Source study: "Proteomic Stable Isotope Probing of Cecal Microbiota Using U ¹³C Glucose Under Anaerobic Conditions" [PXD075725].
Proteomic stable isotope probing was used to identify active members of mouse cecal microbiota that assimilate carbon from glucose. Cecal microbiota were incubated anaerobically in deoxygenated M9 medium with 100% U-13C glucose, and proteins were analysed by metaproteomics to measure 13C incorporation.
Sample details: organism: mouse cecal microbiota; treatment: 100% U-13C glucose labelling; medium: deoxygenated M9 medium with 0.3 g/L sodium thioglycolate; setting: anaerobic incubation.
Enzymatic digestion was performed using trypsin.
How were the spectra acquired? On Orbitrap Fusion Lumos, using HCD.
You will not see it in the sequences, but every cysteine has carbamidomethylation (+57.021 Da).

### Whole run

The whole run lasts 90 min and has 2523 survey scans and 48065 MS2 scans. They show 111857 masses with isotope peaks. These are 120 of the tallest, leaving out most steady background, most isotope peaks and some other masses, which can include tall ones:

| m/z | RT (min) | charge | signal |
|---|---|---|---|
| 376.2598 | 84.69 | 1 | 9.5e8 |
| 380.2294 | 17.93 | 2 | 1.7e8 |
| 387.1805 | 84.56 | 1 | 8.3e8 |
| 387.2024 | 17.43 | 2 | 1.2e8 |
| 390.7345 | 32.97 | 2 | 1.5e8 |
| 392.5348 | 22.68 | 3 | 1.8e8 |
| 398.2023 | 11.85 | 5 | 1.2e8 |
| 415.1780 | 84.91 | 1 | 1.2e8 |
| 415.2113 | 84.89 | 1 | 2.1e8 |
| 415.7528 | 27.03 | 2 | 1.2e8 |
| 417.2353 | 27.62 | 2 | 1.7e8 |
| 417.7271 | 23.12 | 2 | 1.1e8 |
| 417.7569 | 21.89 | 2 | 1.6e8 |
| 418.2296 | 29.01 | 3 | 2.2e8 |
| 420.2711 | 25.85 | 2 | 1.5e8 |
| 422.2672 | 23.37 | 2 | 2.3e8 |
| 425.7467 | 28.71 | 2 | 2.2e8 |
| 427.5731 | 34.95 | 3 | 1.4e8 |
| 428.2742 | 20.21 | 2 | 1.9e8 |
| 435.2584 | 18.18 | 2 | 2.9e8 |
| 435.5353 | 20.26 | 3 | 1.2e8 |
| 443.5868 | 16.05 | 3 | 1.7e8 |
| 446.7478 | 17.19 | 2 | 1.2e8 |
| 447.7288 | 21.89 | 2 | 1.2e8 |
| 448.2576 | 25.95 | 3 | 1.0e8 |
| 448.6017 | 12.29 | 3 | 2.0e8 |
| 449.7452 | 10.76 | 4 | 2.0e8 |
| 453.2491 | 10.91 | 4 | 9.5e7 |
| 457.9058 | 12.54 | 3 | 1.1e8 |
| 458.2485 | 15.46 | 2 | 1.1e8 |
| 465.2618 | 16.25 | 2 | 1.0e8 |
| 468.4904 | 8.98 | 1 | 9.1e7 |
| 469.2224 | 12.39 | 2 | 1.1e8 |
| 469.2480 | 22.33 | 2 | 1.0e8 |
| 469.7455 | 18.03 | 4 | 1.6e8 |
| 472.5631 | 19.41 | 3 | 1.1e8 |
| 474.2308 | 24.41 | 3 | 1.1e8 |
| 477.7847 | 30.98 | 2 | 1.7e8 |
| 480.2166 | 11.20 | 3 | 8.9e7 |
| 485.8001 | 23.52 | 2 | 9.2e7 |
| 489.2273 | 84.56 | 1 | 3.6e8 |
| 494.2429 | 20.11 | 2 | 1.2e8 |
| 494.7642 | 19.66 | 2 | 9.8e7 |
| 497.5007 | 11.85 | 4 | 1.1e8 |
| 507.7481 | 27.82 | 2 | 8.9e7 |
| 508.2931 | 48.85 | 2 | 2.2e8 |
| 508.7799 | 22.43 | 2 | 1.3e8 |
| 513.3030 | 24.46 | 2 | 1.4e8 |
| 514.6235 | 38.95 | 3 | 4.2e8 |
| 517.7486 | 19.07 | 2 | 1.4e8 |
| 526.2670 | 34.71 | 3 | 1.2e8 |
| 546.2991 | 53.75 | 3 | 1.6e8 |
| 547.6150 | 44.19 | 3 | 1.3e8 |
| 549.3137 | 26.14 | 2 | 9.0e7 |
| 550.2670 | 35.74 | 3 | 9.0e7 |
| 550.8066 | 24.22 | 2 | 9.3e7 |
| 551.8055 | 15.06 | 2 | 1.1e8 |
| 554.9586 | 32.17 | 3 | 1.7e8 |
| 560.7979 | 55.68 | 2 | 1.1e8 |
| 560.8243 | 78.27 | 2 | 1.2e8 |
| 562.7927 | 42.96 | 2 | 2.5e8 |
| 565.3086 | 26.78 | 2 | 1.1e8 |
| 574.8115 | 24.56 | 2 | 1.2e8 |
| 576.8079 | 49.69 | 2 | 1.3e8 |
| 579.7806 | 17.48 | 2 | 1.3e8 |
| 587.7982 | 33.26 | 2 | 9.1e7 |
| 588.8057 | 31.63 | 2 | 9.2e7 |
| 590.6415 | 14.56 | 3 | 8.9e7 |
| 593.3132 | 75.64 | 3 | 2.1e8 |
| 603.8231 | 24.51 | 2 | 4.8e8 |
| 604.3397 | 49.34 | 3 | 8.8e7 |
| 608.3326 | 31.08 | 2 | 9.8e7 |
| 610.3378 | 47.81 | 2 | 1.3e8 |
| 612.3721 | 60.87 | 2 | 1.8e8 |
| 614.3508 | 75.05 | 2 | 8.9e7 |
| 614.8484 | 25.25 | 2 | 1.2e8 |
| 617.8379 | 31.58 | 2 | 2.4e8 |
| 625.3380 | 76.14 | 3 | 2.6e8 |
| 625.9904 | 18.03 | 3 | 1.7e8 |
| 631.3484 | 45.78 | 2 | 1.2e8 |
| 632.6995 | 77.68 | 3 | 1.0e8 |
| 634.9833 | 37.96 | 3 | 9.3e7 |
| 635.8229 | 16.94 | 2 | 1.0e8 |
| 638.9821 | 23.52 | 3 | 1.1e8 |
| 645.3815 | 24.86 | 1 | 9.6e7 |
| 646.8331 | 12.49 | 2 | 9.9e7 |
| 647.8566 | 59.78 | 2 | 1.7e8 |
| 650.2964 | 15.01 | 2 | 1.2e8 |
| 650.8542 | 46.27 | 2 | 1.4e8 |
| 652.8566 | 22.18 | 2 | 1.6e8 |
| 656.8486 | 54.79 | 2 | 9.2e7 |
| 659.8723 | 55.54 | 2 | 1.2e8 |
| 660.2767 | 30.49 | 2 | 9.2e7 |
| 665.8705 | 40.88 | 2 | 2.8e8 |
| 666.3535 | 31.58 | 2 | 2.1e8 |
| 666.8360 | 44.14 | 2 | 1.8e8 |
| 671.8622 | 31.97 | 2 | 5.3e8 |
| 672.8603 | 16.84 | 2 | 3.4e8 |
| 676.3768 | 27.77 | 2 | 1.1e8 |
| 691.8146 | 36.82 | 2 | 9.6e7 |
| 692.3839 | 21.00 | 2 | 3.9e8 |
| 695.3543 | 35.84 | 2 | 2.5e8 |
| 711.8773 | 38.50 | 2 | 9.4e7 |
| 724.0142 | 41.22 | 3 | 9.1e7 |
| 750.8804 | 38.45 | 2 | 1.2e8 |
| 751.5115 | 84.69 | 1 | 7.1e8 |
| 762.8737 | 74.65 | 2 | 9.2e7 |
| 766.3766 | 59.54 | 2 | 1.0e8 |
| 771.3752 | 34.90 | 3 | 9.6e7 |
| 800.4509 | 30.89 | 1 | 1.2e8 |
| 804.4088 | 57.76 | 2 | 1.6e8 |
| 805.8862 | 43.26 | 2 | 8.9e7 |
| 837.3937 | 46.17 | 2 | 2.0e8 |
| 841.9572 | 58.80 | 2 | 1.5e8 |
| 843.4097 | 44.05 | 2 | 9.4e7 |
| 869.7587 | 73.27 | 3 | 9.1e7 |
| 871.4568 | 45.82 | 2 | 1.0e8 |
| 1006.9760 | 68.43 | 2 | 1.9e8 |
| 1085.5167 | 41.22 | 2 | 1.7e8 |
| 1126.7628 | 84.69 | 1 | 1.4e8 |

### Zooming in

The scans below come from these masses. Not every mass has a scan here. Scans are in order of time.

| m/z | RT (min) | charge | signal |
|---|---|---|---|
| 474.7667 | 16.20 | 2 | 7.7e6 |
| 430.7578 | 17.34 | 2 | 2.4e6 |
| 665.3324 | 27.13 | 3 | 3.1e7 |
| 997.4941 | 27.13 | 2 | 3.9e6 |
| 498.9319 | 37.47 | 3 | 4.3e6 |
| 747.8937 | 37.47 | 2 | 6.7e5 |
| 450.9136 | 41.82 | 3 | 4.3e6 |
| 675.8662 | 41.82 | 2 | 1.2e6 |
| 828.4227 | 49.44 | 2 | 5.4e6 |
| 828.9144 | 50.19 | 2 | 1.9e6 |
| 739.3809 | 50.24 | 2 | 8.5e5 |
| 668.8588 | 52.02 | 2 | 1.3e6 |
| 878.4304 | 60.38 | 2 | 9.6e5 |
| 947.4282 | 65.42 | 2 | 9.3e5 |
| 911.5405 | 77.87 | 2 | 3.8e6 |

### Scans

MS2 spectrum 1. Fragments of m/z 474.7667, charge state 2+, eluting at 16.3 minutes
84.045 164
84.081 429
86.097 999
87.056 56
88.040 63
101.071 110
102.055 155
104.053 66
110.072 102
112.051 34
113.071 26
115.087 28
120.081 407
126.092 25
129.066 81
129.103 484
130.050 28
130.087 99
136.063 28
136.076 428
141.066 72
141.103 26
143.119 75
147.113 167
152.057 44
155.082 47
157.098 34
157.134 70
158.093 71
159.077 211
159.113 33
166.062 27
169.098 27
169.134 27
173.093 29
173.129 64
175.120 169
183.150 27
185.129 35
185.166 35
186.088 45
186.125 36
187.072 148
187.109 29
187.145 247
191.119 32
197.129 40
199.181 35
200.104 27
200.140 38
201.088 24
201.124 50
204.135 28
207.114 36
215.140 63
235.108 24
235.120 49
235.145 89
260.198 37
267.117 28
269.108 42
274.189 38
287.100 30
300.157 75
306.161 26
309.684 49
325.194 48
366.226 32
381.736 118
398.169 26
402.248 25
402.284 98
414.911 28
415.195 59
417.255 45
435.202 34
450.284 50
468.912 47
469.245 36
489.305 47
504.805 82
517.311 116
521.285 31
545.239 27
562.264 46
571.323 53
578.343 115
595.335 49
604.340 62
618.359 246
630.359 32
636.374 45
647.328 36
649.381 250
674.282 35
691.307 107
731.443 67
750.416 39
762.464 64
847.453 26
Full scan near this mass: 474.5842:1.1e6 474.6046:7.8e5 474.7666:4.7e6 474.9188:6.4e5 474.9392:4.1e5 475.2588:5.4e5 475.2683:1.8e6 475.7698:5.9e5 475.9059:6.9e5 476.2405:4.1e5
Shortlist:
1) DALAQFRK - 98%
Fragment annotation:
84.045: imm. Q-NH3
84.081: imm. K-NH3
86.097: imm. L/I
88.040: a1
101.071: imm. Q
120.081: imm. F
129.103: y1-H2O
130.087: y1-NH3
147.113: y1
159.077: a2
187.072: b2
300.157: b3
325.194: y5 2+
381.736: y6 2+
417.255: y7 2+
450.284: y3
578.343: y4
649.381: y5
762.464: y6
Likely co-fragmented peptide: KGNDFEITDKVR, 3+, precursor 474.58. Ions: y1 175.120, b2 186.125, y2 274.189, y3 402.284, b4 415.195, y4 517.311, b5 562.264, y5 618.359, b6 691.307, y6 731.443

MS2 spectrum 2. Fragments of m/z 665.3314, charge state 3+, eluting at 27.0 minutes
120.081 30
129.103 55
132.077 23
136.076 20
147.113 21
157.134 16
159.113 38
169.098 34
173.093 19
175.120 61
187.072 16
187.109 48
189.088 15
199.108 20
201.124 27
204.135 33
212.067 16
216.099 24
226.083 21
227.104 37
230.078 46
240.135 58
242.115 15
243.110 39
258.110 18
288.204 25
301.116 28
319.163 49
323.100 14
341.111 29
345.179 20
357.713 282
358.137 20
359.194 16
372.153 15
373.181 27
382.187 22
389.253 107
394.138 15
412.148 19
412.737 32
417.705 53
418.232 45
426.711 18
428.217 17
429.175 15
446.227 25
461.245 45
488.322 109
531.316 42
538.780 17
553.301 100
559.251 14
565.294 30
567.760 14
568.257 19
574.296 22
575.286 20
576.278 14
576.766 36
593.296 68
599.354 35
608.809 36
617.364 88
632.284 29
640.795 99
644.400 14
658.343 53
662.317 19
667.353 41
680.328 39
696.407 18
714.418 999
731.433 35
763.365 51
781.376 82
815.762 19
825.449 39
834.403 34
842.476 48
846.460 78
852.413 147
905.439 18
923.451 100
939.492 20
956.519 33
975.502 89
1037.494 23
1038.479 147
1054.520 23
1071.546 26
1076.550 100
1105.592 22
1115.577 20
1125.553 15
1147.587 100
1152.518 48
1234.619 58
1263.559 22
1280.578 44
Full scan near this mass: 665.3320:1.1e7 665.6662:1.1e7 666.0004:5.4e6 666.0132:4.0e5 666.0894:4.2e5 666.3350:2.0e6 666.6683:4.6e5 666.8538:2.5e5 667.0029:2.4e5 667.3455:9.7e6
Shortlist:
1) KSETFSTAADNQPEVTIR - 99%
Fragment annotation:
120.081: imm. F
173.093: b3 2+
175.120: y1
187.072: internal AD
189.088: internal ST
199.108: b2-NH3
201.124: internal VT
227.104: internal PE
230.078: internal DN
243.110: internal NQ
258.110: internal AAD
288.204: y2
301.116: internal ADN
345.179: b3
357.713: y6 2+
358.137: internal DNQ
372.153: internal AADN
382.187: b7-H2O 2+
389.253: y3
412.737: y7-H2O 2+
417.705: b8-H2O 2+
418.232: a4
426.711: b8 2+
428.217: b4-H2O
429.175: internal ADNQ
446.227: b4
488.322: y4
567.760: b11-H2O 2+
568.257: b11-NH3 2+
575.286: b5-H2O
576.766: b11 2+
593.296: b5
599.354: y5-H2O
617.364: y5
632.284: b12-NH3 2+
640.795: b12 2+
662.317: b6-H2O
680.328: b6
696.407: y6-H2O
714.418: y6
763.365: b7-H2O
781.376: b7
825.449: y7-NH3
834.403: b8-H2O
842.476: y7
852.413: b8
905.439: b9-H2O
923.451: b9
939.492: y8-NH3
956.519: y8
1038.479: b10
1054.520: y9-NH3
1071.546: y9
1125.553: y10-NH3
1152.518: b11
1263.559: b12-NH3
1280.578: b12

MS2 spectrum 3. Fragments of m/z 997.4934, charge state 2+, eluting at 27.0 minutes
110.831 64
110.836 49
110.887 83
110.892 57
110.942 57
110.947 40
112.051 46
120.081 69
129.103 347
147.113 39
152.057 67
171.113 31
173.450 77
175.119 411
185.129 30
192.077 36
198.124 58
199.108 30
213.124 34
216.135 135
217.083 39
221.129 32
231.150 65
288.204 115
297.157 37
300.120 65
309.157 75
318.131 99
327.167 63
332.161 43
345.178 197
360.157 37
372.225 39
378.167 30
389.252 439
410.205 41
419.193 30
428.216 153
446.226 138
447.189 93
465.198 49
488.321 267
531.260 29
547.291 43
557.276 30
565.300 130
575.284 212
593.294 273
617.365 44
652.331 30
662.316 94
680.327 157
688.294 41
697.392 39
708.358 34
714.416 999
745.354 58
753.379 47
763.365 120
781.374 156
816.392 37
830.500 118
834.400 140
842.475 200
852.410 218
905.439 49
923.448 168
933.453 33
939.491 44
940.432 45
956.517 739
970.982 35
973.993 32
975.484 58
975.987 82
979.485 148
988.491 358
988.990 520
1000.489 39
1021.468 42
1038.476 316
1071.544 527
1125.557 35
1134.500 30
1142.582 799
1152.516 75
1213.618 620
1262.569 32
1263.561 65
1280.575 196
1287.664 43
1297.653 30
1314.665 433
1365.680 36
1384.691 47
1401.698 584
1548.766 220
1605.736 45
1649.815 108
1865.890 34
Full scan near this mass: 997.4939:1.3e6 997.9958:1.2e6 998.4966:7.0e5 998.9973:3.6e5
The same neutral mass as scan 2, in a different charge state and at about the same time. The peaks in common include that scan's y2, y3, y4, y5, y6, y7, y8 and y9.
Shortlist:
1) KSETFSTAADNQPEVTIR - 99%
Fragment annotation:
120.081: imm. F
175.119: y1
198.124: b2-H2O
199.108: b2-NH3
216.135: b2
217.083: internal SE
288.204: y2
300.120: internal SET-H2O
318.131: internal SET
327.167: b3-H2O
345.178: b3
360.157: internal ETF-H2O
372.225: y3-NH3
378.167: internal ETF
389.252: y3
428.216: b4-H2O
446.226: b4
465.198: internal SETF
488.321: y4
565.300: a5
575.284: b5-H2O
593.294: b5
617.365: y5
652.331: a6
662.316: b6-H2O
680.327: b6
697.392: y6-NH3
714.416: y6
753.379: a7
763.365: b7-H2O
781.374: b7
834.400: b8-H2O
842.475: y7
852.410: b8
905.439: b9-H2O
923.448: b9
933.453: y17 2+
939.491: y8-NH3
956.517: y8
988.491: precursor-H2O 2+
988.990: precursor-NH3 2+
1038.476: b10
1071.544: y9
1125.557: y10-NH3
1134.500: b11-H2O
1142.582: y10
1152.516: b11
1213.618: y11
1262.569: b12-H2O
1263.561: b12-NH3
1280.575: b12
1314.665: y12
1401.698: y13
1548.766: y14
1605.736: b15
1649.815: y15
1865.890: y17

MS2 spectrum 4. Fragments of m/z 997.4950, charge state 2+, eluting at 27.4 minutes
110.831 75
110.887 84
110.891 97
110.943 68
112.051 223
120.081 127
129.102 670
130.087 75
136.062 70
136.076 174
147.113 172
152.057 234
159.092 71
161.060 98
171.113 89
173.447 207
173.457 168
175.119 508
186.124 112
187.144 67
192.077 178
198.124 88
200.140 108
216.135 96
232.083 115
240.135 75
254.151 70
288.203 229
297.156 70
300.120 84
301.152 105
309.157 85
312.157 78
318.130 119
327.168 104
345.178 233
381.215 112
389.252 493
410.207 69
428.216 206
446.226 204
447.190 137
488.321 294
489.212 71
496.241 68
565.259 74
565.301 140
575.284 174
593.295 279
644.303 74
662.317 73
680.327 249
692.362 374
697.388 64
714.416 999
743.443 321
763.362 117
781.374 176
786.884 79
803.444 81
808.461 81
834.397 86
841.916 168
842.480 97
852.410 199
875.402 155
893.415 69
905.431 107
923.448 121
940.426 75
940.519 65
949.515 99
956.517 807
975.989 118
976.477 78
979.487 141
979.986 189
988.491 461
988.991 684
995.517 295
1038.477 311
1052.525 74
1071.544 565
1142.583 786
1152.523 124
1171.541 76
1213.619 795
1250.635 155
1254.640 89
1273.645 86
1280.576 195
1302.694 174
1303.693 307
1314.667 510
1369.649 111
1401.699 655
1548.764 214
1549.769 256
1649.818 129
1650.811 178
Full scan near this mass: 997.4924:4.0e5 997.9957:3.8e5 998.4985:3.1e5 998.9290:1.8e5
Same neutral mass as scan 2, in a different charge state and at about the same time. The peaks in common include scan 2's y1, y2, y3, y4, y6, y7, y8 and y9.
Shortlist:
1) KSETFSTAADNQPEVTIR - 99%
Fragment annotation:
120.081: imm. F
175.119: y1
198.124: b2-H2O
216.135: b2
288.203: y2
300.120: internal SET-H2O
318.130: internal SET
327.168: b3-H2O
345.178: b3
389.252: y3
428.216: b4-H2O
446.226: b4
488.321: y4
565.301: a5
575.284: b5-H2O
593.295: b5
662.317: b6-H2O
680.327: b6
697.388: y6-NH3
714.416: y6
763.362: b7-H2O
781.374: b7
834.397: b8-H2O
842.480: y7
852.410: b8
905.431: b9-H2O
923.448: b9
956.517: y8
988.491: precursor-H2O 2+
988.991: precursor-NH3 2+
1038.477: b10
1071.544: y9
1142.583: y10
1152.523: b11
1213.619: y11
1280.576: b12
1314.667: y12
1401.699: y13
1548.764: y14
1549.769: y14 isotope
1649.818: y15
1650.811: y15 isotope

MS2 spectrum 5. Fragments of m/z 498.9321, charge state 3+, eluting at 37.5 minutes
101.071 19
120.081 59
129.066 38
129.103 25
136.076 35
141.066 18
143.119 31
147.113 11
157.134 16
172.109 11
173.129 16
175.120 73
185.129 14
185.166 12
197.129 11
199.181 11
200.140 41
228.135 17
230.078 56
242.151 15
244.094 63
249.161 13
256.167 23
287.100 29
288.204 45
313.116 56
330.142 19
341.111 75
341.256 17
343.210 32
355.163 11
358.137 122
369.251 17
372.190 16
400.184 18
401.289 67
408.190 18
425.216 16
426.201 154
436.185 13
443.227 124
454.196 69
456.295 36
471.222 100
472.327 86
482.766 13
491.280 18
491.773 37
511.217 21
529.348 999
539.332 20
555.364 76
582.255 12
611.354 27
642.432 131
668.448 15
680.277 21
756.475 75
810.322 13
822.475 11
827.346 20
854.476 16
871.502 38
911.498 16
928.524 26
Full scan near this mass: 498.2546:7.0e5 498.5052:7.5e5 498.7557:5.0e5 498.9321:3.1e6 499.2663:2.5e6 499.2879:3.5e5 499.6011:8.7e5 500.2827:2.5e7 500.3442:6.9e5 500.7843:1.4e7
Shortlist:
1) QHNDANFLVLPAR - 90%
Fragment annotation:
101.071: a1
120.081: imm. F
172.109: y3 2+
175.120: y1
343.210: y3
456.295: y4
555.364: y5
668.448: y6
680.277: b6
810.322: b7-NH3
827.346: b7

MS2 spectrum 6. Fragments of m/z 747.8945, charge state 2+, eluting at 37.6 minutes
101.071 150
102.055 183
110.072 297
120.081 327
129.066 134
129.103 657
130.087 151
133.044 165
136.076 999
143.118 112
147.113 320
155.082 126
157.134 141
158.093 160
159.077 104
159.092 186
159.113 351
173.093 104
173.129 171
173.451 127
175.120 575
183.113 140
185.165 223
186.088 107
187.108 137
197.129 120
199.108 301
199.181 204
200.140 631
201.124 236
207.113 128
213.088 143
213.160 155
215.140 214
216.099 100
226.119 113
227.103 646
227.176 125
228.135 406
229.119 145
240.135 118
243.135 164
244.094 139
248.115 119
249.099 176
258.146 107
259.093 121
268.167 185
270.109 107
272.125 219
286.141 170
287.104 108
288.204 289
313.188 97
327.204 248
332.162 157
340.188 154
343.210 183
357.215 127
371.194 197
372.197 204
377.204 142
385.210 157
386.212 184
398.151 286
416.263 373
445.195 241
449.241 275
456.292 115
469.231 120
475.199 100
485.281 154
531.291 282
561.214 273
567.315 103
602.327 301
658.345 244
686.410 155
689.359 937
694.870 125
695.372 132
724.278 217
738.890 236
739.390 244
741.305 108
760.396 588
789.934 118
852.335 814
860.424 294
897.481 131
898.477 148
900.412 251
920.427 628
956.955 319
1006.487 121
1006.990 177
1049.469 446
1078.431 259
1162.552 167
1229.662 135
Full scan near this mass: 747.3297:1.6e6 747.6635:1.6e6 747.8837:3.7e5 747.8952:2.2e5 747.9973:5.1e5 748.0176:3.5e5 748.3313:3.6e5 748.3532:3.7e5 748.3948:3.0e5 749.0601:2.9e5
Same neutral mass as scan 5, in a different charge state and at about the same time. Recurring here: that scan's y1, y3 and y4.
Shortlist:
1) QHNDANFLVLPAR - 90%
Fragment annotation:
101.071: a1
110.072: imm. H
120.081: imm. F
158.093: y1-NH3
175.120: y1
248.115: b2-H2O
249.099: b2-NH3
343.210: y3
456.292: y4
738.890: precursor-H2O 2+
739.390: precursor-NH3 2+
1229.662: y11

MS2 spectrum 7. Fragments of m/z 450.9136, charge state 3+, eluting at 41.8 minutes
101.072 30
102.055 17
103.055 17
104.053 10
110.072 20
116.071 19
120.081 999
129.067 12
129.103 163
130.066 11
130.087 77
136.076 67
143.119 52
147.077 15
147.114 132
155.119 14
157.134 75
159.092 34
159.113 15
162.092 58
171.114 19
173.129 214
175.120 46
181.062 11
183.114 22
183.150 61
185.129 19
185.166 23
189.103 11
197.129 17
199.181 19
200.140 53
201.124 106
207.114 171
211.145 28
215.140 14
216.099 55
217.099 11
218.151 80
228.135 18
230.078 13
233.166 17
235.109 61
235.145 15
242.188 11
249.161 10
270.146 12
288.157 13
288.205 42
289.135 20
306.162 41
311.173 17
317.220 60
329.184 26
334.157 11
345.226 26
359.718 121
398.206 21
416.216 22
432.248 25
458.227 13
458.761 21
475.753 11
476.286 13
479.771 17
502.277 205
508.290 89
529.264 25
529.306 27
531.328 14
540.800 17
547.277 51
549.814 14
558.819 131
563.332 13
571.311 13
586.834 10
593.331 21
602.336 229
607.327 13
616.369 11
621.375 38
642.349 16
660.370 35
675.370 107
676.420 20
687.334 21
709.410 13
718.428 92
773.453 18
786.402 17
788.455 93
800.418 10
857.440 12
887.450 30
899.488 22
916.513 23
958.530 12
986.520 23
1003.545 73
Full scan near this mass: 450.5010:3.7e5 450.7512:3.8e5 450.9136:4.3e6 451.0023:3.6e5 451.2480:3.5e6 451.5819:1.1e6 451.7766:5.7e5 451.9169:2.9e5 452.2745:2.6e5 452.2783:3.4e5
Shortlist:
1) FSLSQIKDDVAK - 99%
Fragment annotation:
101.072: imm. Q
120.081: imm. F
129.103: y1-H2O
130.087: y1-NH3
143.119: internal VA-CO
147.114: y1
159.113: y3 2+
171.114: internal VA
200.140: y2-H2O
201.124: y2-NH3
207.114: a2
216.099: internal SQ
217.099: b2-H2O
218.151: y2
235.109: b2
242.188: internal IK
270.146: internal SLS-H2O
288.157: internal SLS
317.220: y3
329.184: y6-H2O 2+
416.216: internal SLSQ
432.248: y4
458.227: internal KDDV
458.761: y8 2+
502.277: y9 2+
529.264: y5-H2O
547.277: y5
549.814: y10-H2O 2+
558.819: y10 2+
593.331: y11-H2O 2+
602.336: y11 2+
675.370: y6
788.455: y7
899.488: y8-NH3
916.513: y8
986.520: y9-NH3
1003.545: y9

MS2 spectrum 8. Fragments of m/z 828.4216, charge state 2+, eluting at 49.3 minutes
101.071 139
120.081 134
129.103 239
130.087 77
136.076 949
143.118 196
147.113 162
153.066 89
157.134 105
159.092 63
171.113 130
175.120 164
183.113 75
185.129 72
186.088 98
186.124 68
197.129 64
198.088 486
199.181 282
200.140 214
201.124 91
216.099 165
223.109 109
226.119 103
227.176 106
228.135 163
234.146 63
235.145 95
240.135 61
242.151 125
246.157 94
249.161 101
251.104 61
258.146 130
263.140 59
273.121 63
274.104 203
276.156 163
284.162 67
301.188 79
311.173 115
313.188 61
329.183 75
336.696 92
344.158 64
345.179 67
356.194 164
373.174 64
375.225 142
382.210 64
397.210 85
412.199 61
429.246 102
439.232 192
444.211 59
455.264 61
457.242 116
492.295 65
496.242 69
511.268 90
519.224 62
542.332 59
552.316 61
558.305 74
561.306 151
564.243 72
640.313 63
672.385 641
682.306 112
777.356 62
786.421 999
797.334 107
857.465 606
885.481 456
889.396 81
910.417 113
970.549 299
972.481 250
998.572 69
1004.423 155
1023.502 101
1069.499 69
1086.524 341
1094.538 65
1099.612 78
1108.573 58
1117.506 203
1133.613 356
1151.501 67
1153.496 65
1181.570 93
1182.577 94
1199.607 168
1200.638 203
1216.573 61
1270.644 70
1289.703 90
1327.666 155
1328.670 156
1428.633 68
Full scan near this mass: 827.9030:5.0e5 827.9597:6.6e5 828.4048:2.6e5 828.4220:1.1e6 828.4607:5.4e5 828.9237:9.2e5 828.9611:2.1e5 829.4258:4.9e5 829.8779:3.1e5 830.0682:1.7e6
Shortlist:
1) GSALGALNGEPQWVEK - 99%
Fragment annotation:
101.071: imm. Q
129.103: y1-H2O
130.087: y1-NH3
147.113: y1
159.092: imm. W
198.088: b3-H2O
216.099: b3
242.151: internal ALG
258.146: y2-H2O
276.156: y2
301.188: a4
311.173: b4-H2O
313.188: internal ALGA
329.183: b4
356.194: internal GALN
375.225: y3
412.199: internal PQW
429.246: a6
439.232: b6-H2O
457.242: b6
511.268: internal PQWV
552.316: b7-H2O
561.306: y4
640.313: internal PQWVE
786.421: y6
972.481: y8
1069.499: y9-NH3
1086.524: y9
1182.577: y10-NH3
1199.607: y10
1270.644: y11
1327.666: y12
1328.670: y12 isotope

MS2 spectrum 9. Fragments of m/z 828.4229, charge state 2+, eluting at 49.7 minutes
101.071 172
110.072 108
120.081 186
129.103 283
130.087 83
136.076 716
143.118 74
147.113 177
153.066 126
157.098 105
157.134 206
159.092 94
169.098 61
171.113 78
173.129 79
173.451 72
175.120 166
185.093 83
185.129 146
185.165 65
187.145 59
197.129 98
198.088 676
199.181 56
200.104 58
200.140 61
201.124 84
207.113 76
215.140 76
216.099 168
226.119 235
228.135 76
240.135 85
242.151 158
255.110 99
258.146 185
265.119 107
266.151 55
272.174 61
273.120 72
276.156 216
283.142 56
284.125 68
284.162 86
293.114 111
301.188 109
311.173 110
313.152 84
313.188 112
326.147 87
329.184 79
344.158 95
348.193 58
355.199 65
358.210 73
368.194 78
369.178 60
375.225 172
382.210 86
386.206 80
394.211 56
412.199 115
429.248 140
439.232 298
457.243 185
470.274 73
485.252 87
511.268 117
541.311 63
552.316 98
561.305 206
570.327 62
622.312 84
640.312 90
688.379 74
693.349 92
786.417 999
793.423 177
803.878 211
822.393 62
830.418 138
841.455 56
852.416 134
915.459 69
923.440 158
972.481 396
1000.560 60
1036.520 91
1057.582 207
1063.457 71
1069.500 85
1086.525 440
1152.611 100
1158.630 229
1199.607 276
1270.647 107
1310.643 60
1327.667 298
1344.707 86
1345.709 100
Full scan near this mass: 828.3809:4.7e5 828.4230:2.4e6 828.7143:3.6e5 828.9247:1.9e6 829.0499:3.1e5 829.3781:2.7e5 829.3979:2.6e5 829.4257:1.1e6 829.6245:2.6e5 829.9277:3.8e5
The same precursor as scan 8 and at about the same time. Recurring here: scan 8's y3, y4, y6, y8, y9, y10, y11 and y12.
Shortlist:
1) GSALGALNGEPQWVEK - 99%
Fragment annotation:
101.071: imm. Q
129.103: y1-H2O
130.087: y1-NH3
143.118: internal LG-CO
147.113: y1
157.134: internal AL-CO
159.092: imm. W
171.113: internal LG
185.129: internal AL
198.088: b3-H2O
200.140: internal LN-CO
216.099: b3
226.119: internal PQ
228.135: internal LN
242.151: internal ALG
258.146: y2-H2O
276.156: y2
284.125: internal GEP
301.188: a4
311.173: b4-H2O
313.188: internal ALGA
329.184: b4
358.210: a5
368.194: b5-H2O
375.225: y3
386.206: b5
412.199: internal PQW
429.248: a6
439.232: b6-H2O
457.243: b6
511.268: internal PQWV
552.316: b7-H2O
561.305: y4
570.327: b7
640.312: internal PQWVE
786.417: y6
915.459: y7
972.481: y8
1069.500: y9-NH3
1086.525: y9
1199.607: y10
1270.647: y11
1310.643: y12-NH3
1327.667: y12

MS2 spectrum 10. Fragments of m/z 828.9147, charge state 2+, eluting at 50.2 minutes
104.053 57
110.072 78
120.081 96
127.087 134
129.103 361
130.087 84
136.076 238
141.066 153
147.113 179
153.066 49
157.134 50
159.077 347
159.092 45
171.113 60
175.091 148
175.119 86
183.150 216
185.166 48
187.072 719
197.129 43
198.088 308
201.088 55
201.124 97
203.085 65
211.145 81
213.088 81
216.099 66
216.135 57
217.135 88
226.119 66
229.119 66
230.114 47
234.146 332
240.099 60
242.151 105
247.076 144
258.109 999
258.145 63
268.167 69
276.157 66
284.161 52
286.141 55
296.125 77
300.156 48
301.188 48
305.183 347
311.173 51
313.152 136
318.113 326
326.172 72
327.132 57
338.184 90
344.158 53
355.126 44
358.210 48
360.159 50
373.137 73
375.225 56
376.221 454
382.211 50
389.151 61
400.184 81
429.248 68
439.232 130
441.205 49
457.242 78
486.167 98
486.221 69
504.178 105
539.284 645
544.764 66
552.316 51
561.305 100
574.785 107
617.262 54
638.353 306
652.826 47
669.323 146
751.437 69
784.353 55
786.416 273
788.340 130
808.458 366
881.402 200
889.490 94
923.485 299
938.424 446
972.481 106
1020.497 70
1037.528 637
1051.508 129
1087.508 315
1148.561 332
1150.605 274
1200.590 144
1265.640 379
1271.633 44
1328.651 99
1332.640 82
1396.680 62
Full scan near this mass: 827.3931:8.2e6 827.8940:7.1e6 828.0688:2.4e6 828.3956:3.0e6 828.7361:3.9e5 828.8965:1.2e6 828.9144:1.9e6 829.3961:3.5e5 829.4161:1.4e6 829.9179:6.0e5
Compared with scan 9, the neutral mass is about 0.98 Da heavier. The peaks in common include that scan's b3, b6, y1, y2, y3, y4, y6 and y8. Shifted by that mass: scan 9's y9 to 1087.508, y10 to 1200.590, y11 to 1271.633, y12 to 1328.651.
Shortlist:
1) GSALGALN[+0.9840]GEPQWVEK - 90%
Fragment annotation:
129.103: y1-H2O
130.087: y1-NH3
147.113: y1
159.092: imm. W
198.088: b3-H2O
216.099: b3
258.145: y2-H2O
276.157: y2
311.173: b4-H2O
375.225: y3
429.248: a6
439.232: b6-H2O
457.242: b6
552.316: b7-H2O
561.305: y4
786.416: y6
972.481: y8
1087.508: y9
1200.590: y10
1271.633: y11
1328.651: y12

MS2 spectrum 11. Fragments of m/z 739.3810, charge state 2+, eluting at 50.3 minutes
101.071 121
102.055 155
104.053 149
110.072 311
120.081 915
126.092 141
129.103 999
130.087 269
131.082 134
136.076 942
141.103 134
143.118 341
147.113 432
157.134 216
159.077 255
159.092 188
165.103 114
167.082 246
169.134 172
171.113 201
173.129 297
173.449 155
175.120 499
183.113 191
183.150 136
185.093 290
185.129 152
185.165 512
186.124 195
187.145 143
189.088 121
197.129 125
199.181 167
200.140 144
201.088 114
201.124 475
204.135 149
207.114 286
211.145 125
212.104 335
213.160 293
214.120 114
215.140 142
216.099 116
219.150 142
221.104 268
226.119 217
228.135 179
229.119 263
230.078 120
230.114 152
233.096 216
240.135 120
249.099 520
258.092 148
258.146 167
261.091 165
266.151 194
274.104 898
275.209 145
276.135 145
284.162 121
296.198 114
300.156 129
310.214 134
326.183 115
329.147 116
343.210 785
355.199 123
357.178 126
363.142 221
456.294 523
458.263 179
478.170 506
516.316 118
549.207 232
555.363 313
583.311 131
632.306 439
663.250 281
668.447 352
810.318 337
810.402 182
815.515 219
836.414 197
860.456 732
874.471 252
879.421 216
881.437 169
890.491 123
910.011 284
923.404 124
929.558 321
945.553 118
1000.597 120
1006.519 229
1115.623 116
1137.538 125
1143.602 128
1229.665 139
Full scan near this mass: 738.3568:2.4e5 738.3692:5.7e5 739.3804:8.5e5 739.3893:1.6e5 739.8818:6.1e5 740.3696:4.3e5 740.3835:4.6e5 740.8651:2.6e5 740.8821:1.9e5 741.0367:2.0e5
Compared with scan 6, the neutral mass is about 17.03 Da lighter. The peaks in common include scan 6's y1, y3, y4 and y11.
Shortlist:
1) [-17.0265]-QHNDANFLVLPAR - 99%
Fragment annotation:
101.071: imm. Q
110.072: imm. H
120.081: imm. F
175.120: y1
221.104: a2
249.099: b2
310.214: internal VLP
326.183: y3-NH3
343.210: y3
363.142: b3
456.294: y4
478.170: b4
549.207: b5
555.363: y5
663.250: b6
668.447: y6
810.318: b7
815.515: y7
923.404: b8
929.558: y8
1000.597: y9
1115.623: y10
1229.665: y11

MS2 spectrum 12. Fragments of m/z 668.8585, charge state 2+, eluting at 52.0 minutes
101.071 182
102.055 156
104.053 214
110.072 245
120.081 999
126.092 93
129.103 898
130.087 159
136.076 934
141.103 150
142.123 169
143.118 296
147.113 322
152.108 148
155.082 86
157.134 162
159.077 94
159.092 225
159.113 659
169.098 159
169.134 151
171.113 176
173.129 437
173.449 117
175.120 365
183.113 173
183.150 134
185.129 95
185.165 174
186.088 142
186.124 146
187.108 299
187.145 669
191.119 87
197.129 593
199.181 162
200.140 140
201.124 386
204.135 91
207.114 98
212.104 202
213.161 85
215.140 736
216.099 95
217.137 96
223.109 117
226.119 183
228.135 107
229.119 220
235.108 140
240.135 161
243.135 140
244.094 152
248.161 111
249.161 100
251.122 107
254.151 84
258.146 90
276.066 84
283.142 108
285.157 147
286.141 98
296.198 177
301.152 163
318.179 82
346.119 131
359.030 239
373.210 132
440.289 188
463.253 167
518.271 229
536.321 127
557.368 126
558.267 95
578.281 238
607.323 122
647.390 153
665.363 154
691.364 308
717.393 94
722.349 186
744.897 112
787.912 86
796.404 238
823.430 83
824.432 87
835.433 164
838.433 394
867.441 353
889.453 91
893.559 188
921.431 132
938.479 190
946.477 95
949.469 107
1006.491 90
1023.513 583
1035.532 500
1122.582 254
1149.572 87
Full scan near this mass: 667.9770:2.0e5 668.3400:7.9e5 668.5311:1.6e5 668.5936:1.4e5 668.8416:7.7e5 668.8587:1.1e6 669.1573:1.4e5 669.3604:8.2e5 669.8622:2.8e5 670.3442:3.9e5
Shortlist:
1) TISSLVEDGFIR - 60%
Fragment annotation:
102.055: imm. E
120.081: imm. F
175.120: y1
187.145: a2
197.129: b2-H2O
215.140: b2
607.323: y5
835.433: y7
1122.582: y10
Likely co-fragmented peptide: SVNPAAMEIFTR, 2+, precursor 668.34. Ions: b2 187.108, b3 301.152, y4 536.321, y5 665.363, y6 796.404, y7 867.441, y8 938.479, y9 1035.532, y10 1149.572

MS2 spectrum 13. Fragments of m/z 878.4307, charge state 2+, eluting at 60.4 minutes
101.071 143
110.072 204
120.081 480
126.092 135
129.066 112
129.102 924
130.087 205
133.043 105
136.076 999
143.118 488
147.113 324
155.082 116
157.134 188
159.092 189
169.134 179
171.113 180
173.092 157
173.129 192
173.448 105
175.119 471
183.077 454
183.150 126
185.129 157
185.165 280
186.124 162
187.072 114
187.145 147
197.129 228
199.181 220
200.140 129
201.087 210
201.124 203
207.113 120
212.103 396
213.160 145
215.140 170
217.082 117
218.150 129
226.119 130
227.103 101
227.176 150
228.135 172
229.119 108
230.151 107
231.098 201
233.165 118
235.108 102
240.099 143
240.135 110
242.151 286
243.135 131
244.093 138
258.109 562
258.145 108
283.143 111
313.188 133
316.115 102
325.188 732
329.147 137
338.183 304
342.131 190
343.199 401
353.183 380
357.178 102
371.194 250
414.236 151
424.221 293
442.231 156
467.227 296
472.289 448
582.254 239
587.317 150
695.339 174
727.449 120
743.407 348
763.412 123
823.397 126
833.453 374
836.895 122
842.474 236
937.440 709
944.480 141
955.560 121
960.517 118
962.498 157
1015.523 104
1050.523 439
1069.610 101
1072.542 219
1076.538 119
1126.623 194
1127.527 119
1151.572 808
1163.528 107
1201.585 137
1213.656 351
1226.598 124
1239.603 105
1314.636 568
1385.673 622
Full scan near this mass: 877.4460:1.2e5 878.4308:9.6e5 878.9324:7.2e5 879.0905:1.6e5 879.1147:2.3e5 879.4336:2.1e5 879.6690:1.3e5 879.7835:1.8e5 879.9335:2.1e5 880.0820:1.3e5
Shortlist: unidentified

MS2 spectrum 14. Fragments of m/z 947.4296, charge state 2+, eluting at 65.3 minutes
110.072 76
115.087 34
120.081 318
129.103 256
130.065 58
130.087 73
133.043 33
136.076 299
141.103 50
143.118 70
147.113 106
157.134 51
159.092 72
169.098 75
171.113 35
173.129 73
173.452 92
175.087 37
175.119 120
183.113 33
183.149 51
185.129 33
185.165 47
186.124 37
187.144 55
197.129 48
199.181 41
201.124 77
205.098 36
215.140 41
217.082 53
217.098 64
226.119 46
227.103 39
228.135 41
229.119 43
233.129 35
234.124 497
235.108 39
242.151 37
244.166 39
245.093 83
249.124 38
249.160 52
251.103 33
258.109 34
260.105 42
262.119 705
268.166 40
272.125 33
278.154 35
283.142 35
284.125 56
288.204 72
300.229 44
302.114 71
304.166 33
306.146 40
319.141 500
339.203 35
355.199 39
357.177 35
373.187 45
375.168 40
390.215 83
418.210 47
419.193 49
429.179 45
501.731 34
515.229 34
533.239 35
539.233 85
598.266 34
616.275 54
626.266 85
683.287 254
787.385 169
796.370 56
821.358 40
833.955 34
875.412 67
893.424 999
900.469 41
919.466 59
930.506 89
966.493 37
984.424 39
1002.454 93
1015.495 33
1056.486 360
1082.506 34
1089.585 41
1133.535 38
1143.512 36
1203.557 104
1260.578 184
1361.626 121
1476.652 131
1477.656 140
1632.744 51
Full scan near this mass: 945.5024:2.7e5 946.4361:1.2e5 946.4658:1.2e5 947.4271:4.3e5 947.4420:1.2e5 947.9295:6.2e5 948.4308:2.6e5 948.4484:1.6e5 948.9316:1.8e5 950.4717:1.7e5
Shortlist:
1) NFGVDTGFYPLGSCTMK - 99%
Fragment annotation:
120.081: imm. F
129.103: y1-H2O
130.087: y1-NH3
133.043: imm. C(cam)
136.076: imm. Y
143.118: internal LG-CO
147.113: y1
171.113: internal LG
205.098: internal FG
217.082: internal DT
234.124: a2
245.093: b2-NH3
262.119: b2
268.166: internal PLG
272.125: internal GVD
278.154: y2
302.114: b3-NH3
304.166: internal FGV
306.146: internal TGF
319.141: b3
355.199: internal PLGS
390.215: a4
418.210: b4
419.193: internal FGVD
515.229: b5-H2O
533.239: b5
539.233: y4
616.275: b6-H2O
626.266: y5
683.287: y6
796.370: y7
875.412: y8-H2O
893.424: y8
1056.486: y9
1203.557: y10
1260.578: y11
1361.626: y12
1476.652: y13
1477.656: y13 isotope
1632.744: y15

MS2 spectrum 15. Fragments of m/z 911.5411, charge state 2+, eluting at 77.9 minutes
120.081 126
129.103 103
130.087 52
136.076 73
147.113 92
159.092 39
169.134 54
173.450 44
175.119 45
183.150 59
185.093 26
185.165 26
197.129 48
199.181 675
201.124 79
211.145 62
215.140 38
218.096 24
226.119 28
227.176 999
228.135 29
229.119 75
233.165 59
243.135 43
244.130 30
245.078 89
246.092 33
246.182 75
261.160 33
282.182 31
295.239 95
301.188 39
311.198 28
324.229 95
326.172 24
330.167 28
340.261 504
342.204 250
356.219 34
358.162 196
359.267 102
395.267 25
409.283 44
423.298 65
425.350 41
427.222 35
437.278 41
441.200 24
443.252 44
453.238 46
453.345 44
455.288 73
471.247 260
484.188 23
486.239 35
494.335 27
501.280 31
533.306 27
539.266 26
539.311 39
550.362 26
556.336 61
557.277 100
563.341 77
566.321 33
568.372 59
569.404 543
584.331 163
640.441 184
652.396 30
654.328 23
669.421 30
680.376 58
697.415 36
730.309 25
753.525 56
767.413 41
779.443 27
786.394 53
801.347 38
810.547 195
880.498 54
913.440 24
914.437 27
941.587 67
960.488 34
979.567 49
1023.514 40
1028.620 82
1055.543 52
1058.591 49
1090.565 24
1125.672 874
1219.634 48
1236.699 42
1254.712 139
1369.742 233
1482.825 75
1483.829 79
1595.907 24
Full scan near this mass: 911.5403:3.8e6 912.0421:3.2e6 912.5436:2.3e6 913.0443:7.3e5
Shortlist:
1) LLLLDEPSMGLAPILVK - 99%
Fragment annotation:
129.103: y1-H2O
130.087: y1-NH3
147.113: y1
183.150: internal PI-CO
185.093: internal PS
199.181: a2
201.124: internal LD-CO
211.145: internal PI
227.176: b2
229.119: internal LD
245.078: internal DE
246.182: y2
282.182: internal LAP
324.229: internal PIL
340.261: b3
342.204: internal LLD
358.162: internal LDE
359.267: y3
395.267: internal LAPI
423.298: internal PILV
425.350: a4
453.345: b4
455.288: internal LLLD
471.247: internal LLDE
486.239: internal PSMGL
550.362: b5-H2O
557.277: internal PSMGLA
563.341: y11 2+
568.372: b5
569.404: y5
640.441: y6
669.421: a6
697.415: b6
753.525: y7
810.547: y8
941.587: y9
1028.620: y10
1125.672: y11
1236.699: y12-H2O
1254.712: y12
1369.742: y13
1482.825: y14
1483.829: y14 isotope
1595.907: y15

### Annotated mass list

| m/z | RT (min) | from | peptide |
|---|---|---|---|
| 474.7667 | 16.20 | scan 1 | DALAQFRK |
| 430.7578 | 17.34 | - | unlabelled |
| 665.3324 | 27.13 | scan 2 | KSETFSTAADNQPEVTIR |
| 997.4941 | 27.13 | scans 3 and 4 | KSETFSTAADNQPEVTIR |
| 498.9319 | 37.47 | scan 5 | QHNDANFLVLPAR |
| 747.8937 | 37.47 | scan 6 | QHNDANFLVLPAR |
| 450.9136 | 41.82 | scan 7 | FSLSQIKDDVAK |
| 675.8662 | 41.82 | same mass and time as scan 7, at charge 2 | FSLSQIKDDVAK |
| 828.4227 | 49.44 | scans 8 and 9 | GSALGALNGEPQWVEK |
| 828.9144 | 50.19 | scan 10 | GSALGALN[+0.9840]GEPQWVEK |
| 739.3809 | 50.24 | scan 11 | [-17.0265]-QHNDANFLVLPAR |
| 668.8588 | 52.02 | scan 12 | TISSLVEDGFIR (uncertain) |
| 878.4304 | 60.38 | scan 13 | unlabelled |
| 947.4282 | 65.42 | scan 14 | NFGVDTGFYPLGSCTMK |
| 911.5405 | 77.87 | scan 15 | LLLLDEPSMGLAPILVK |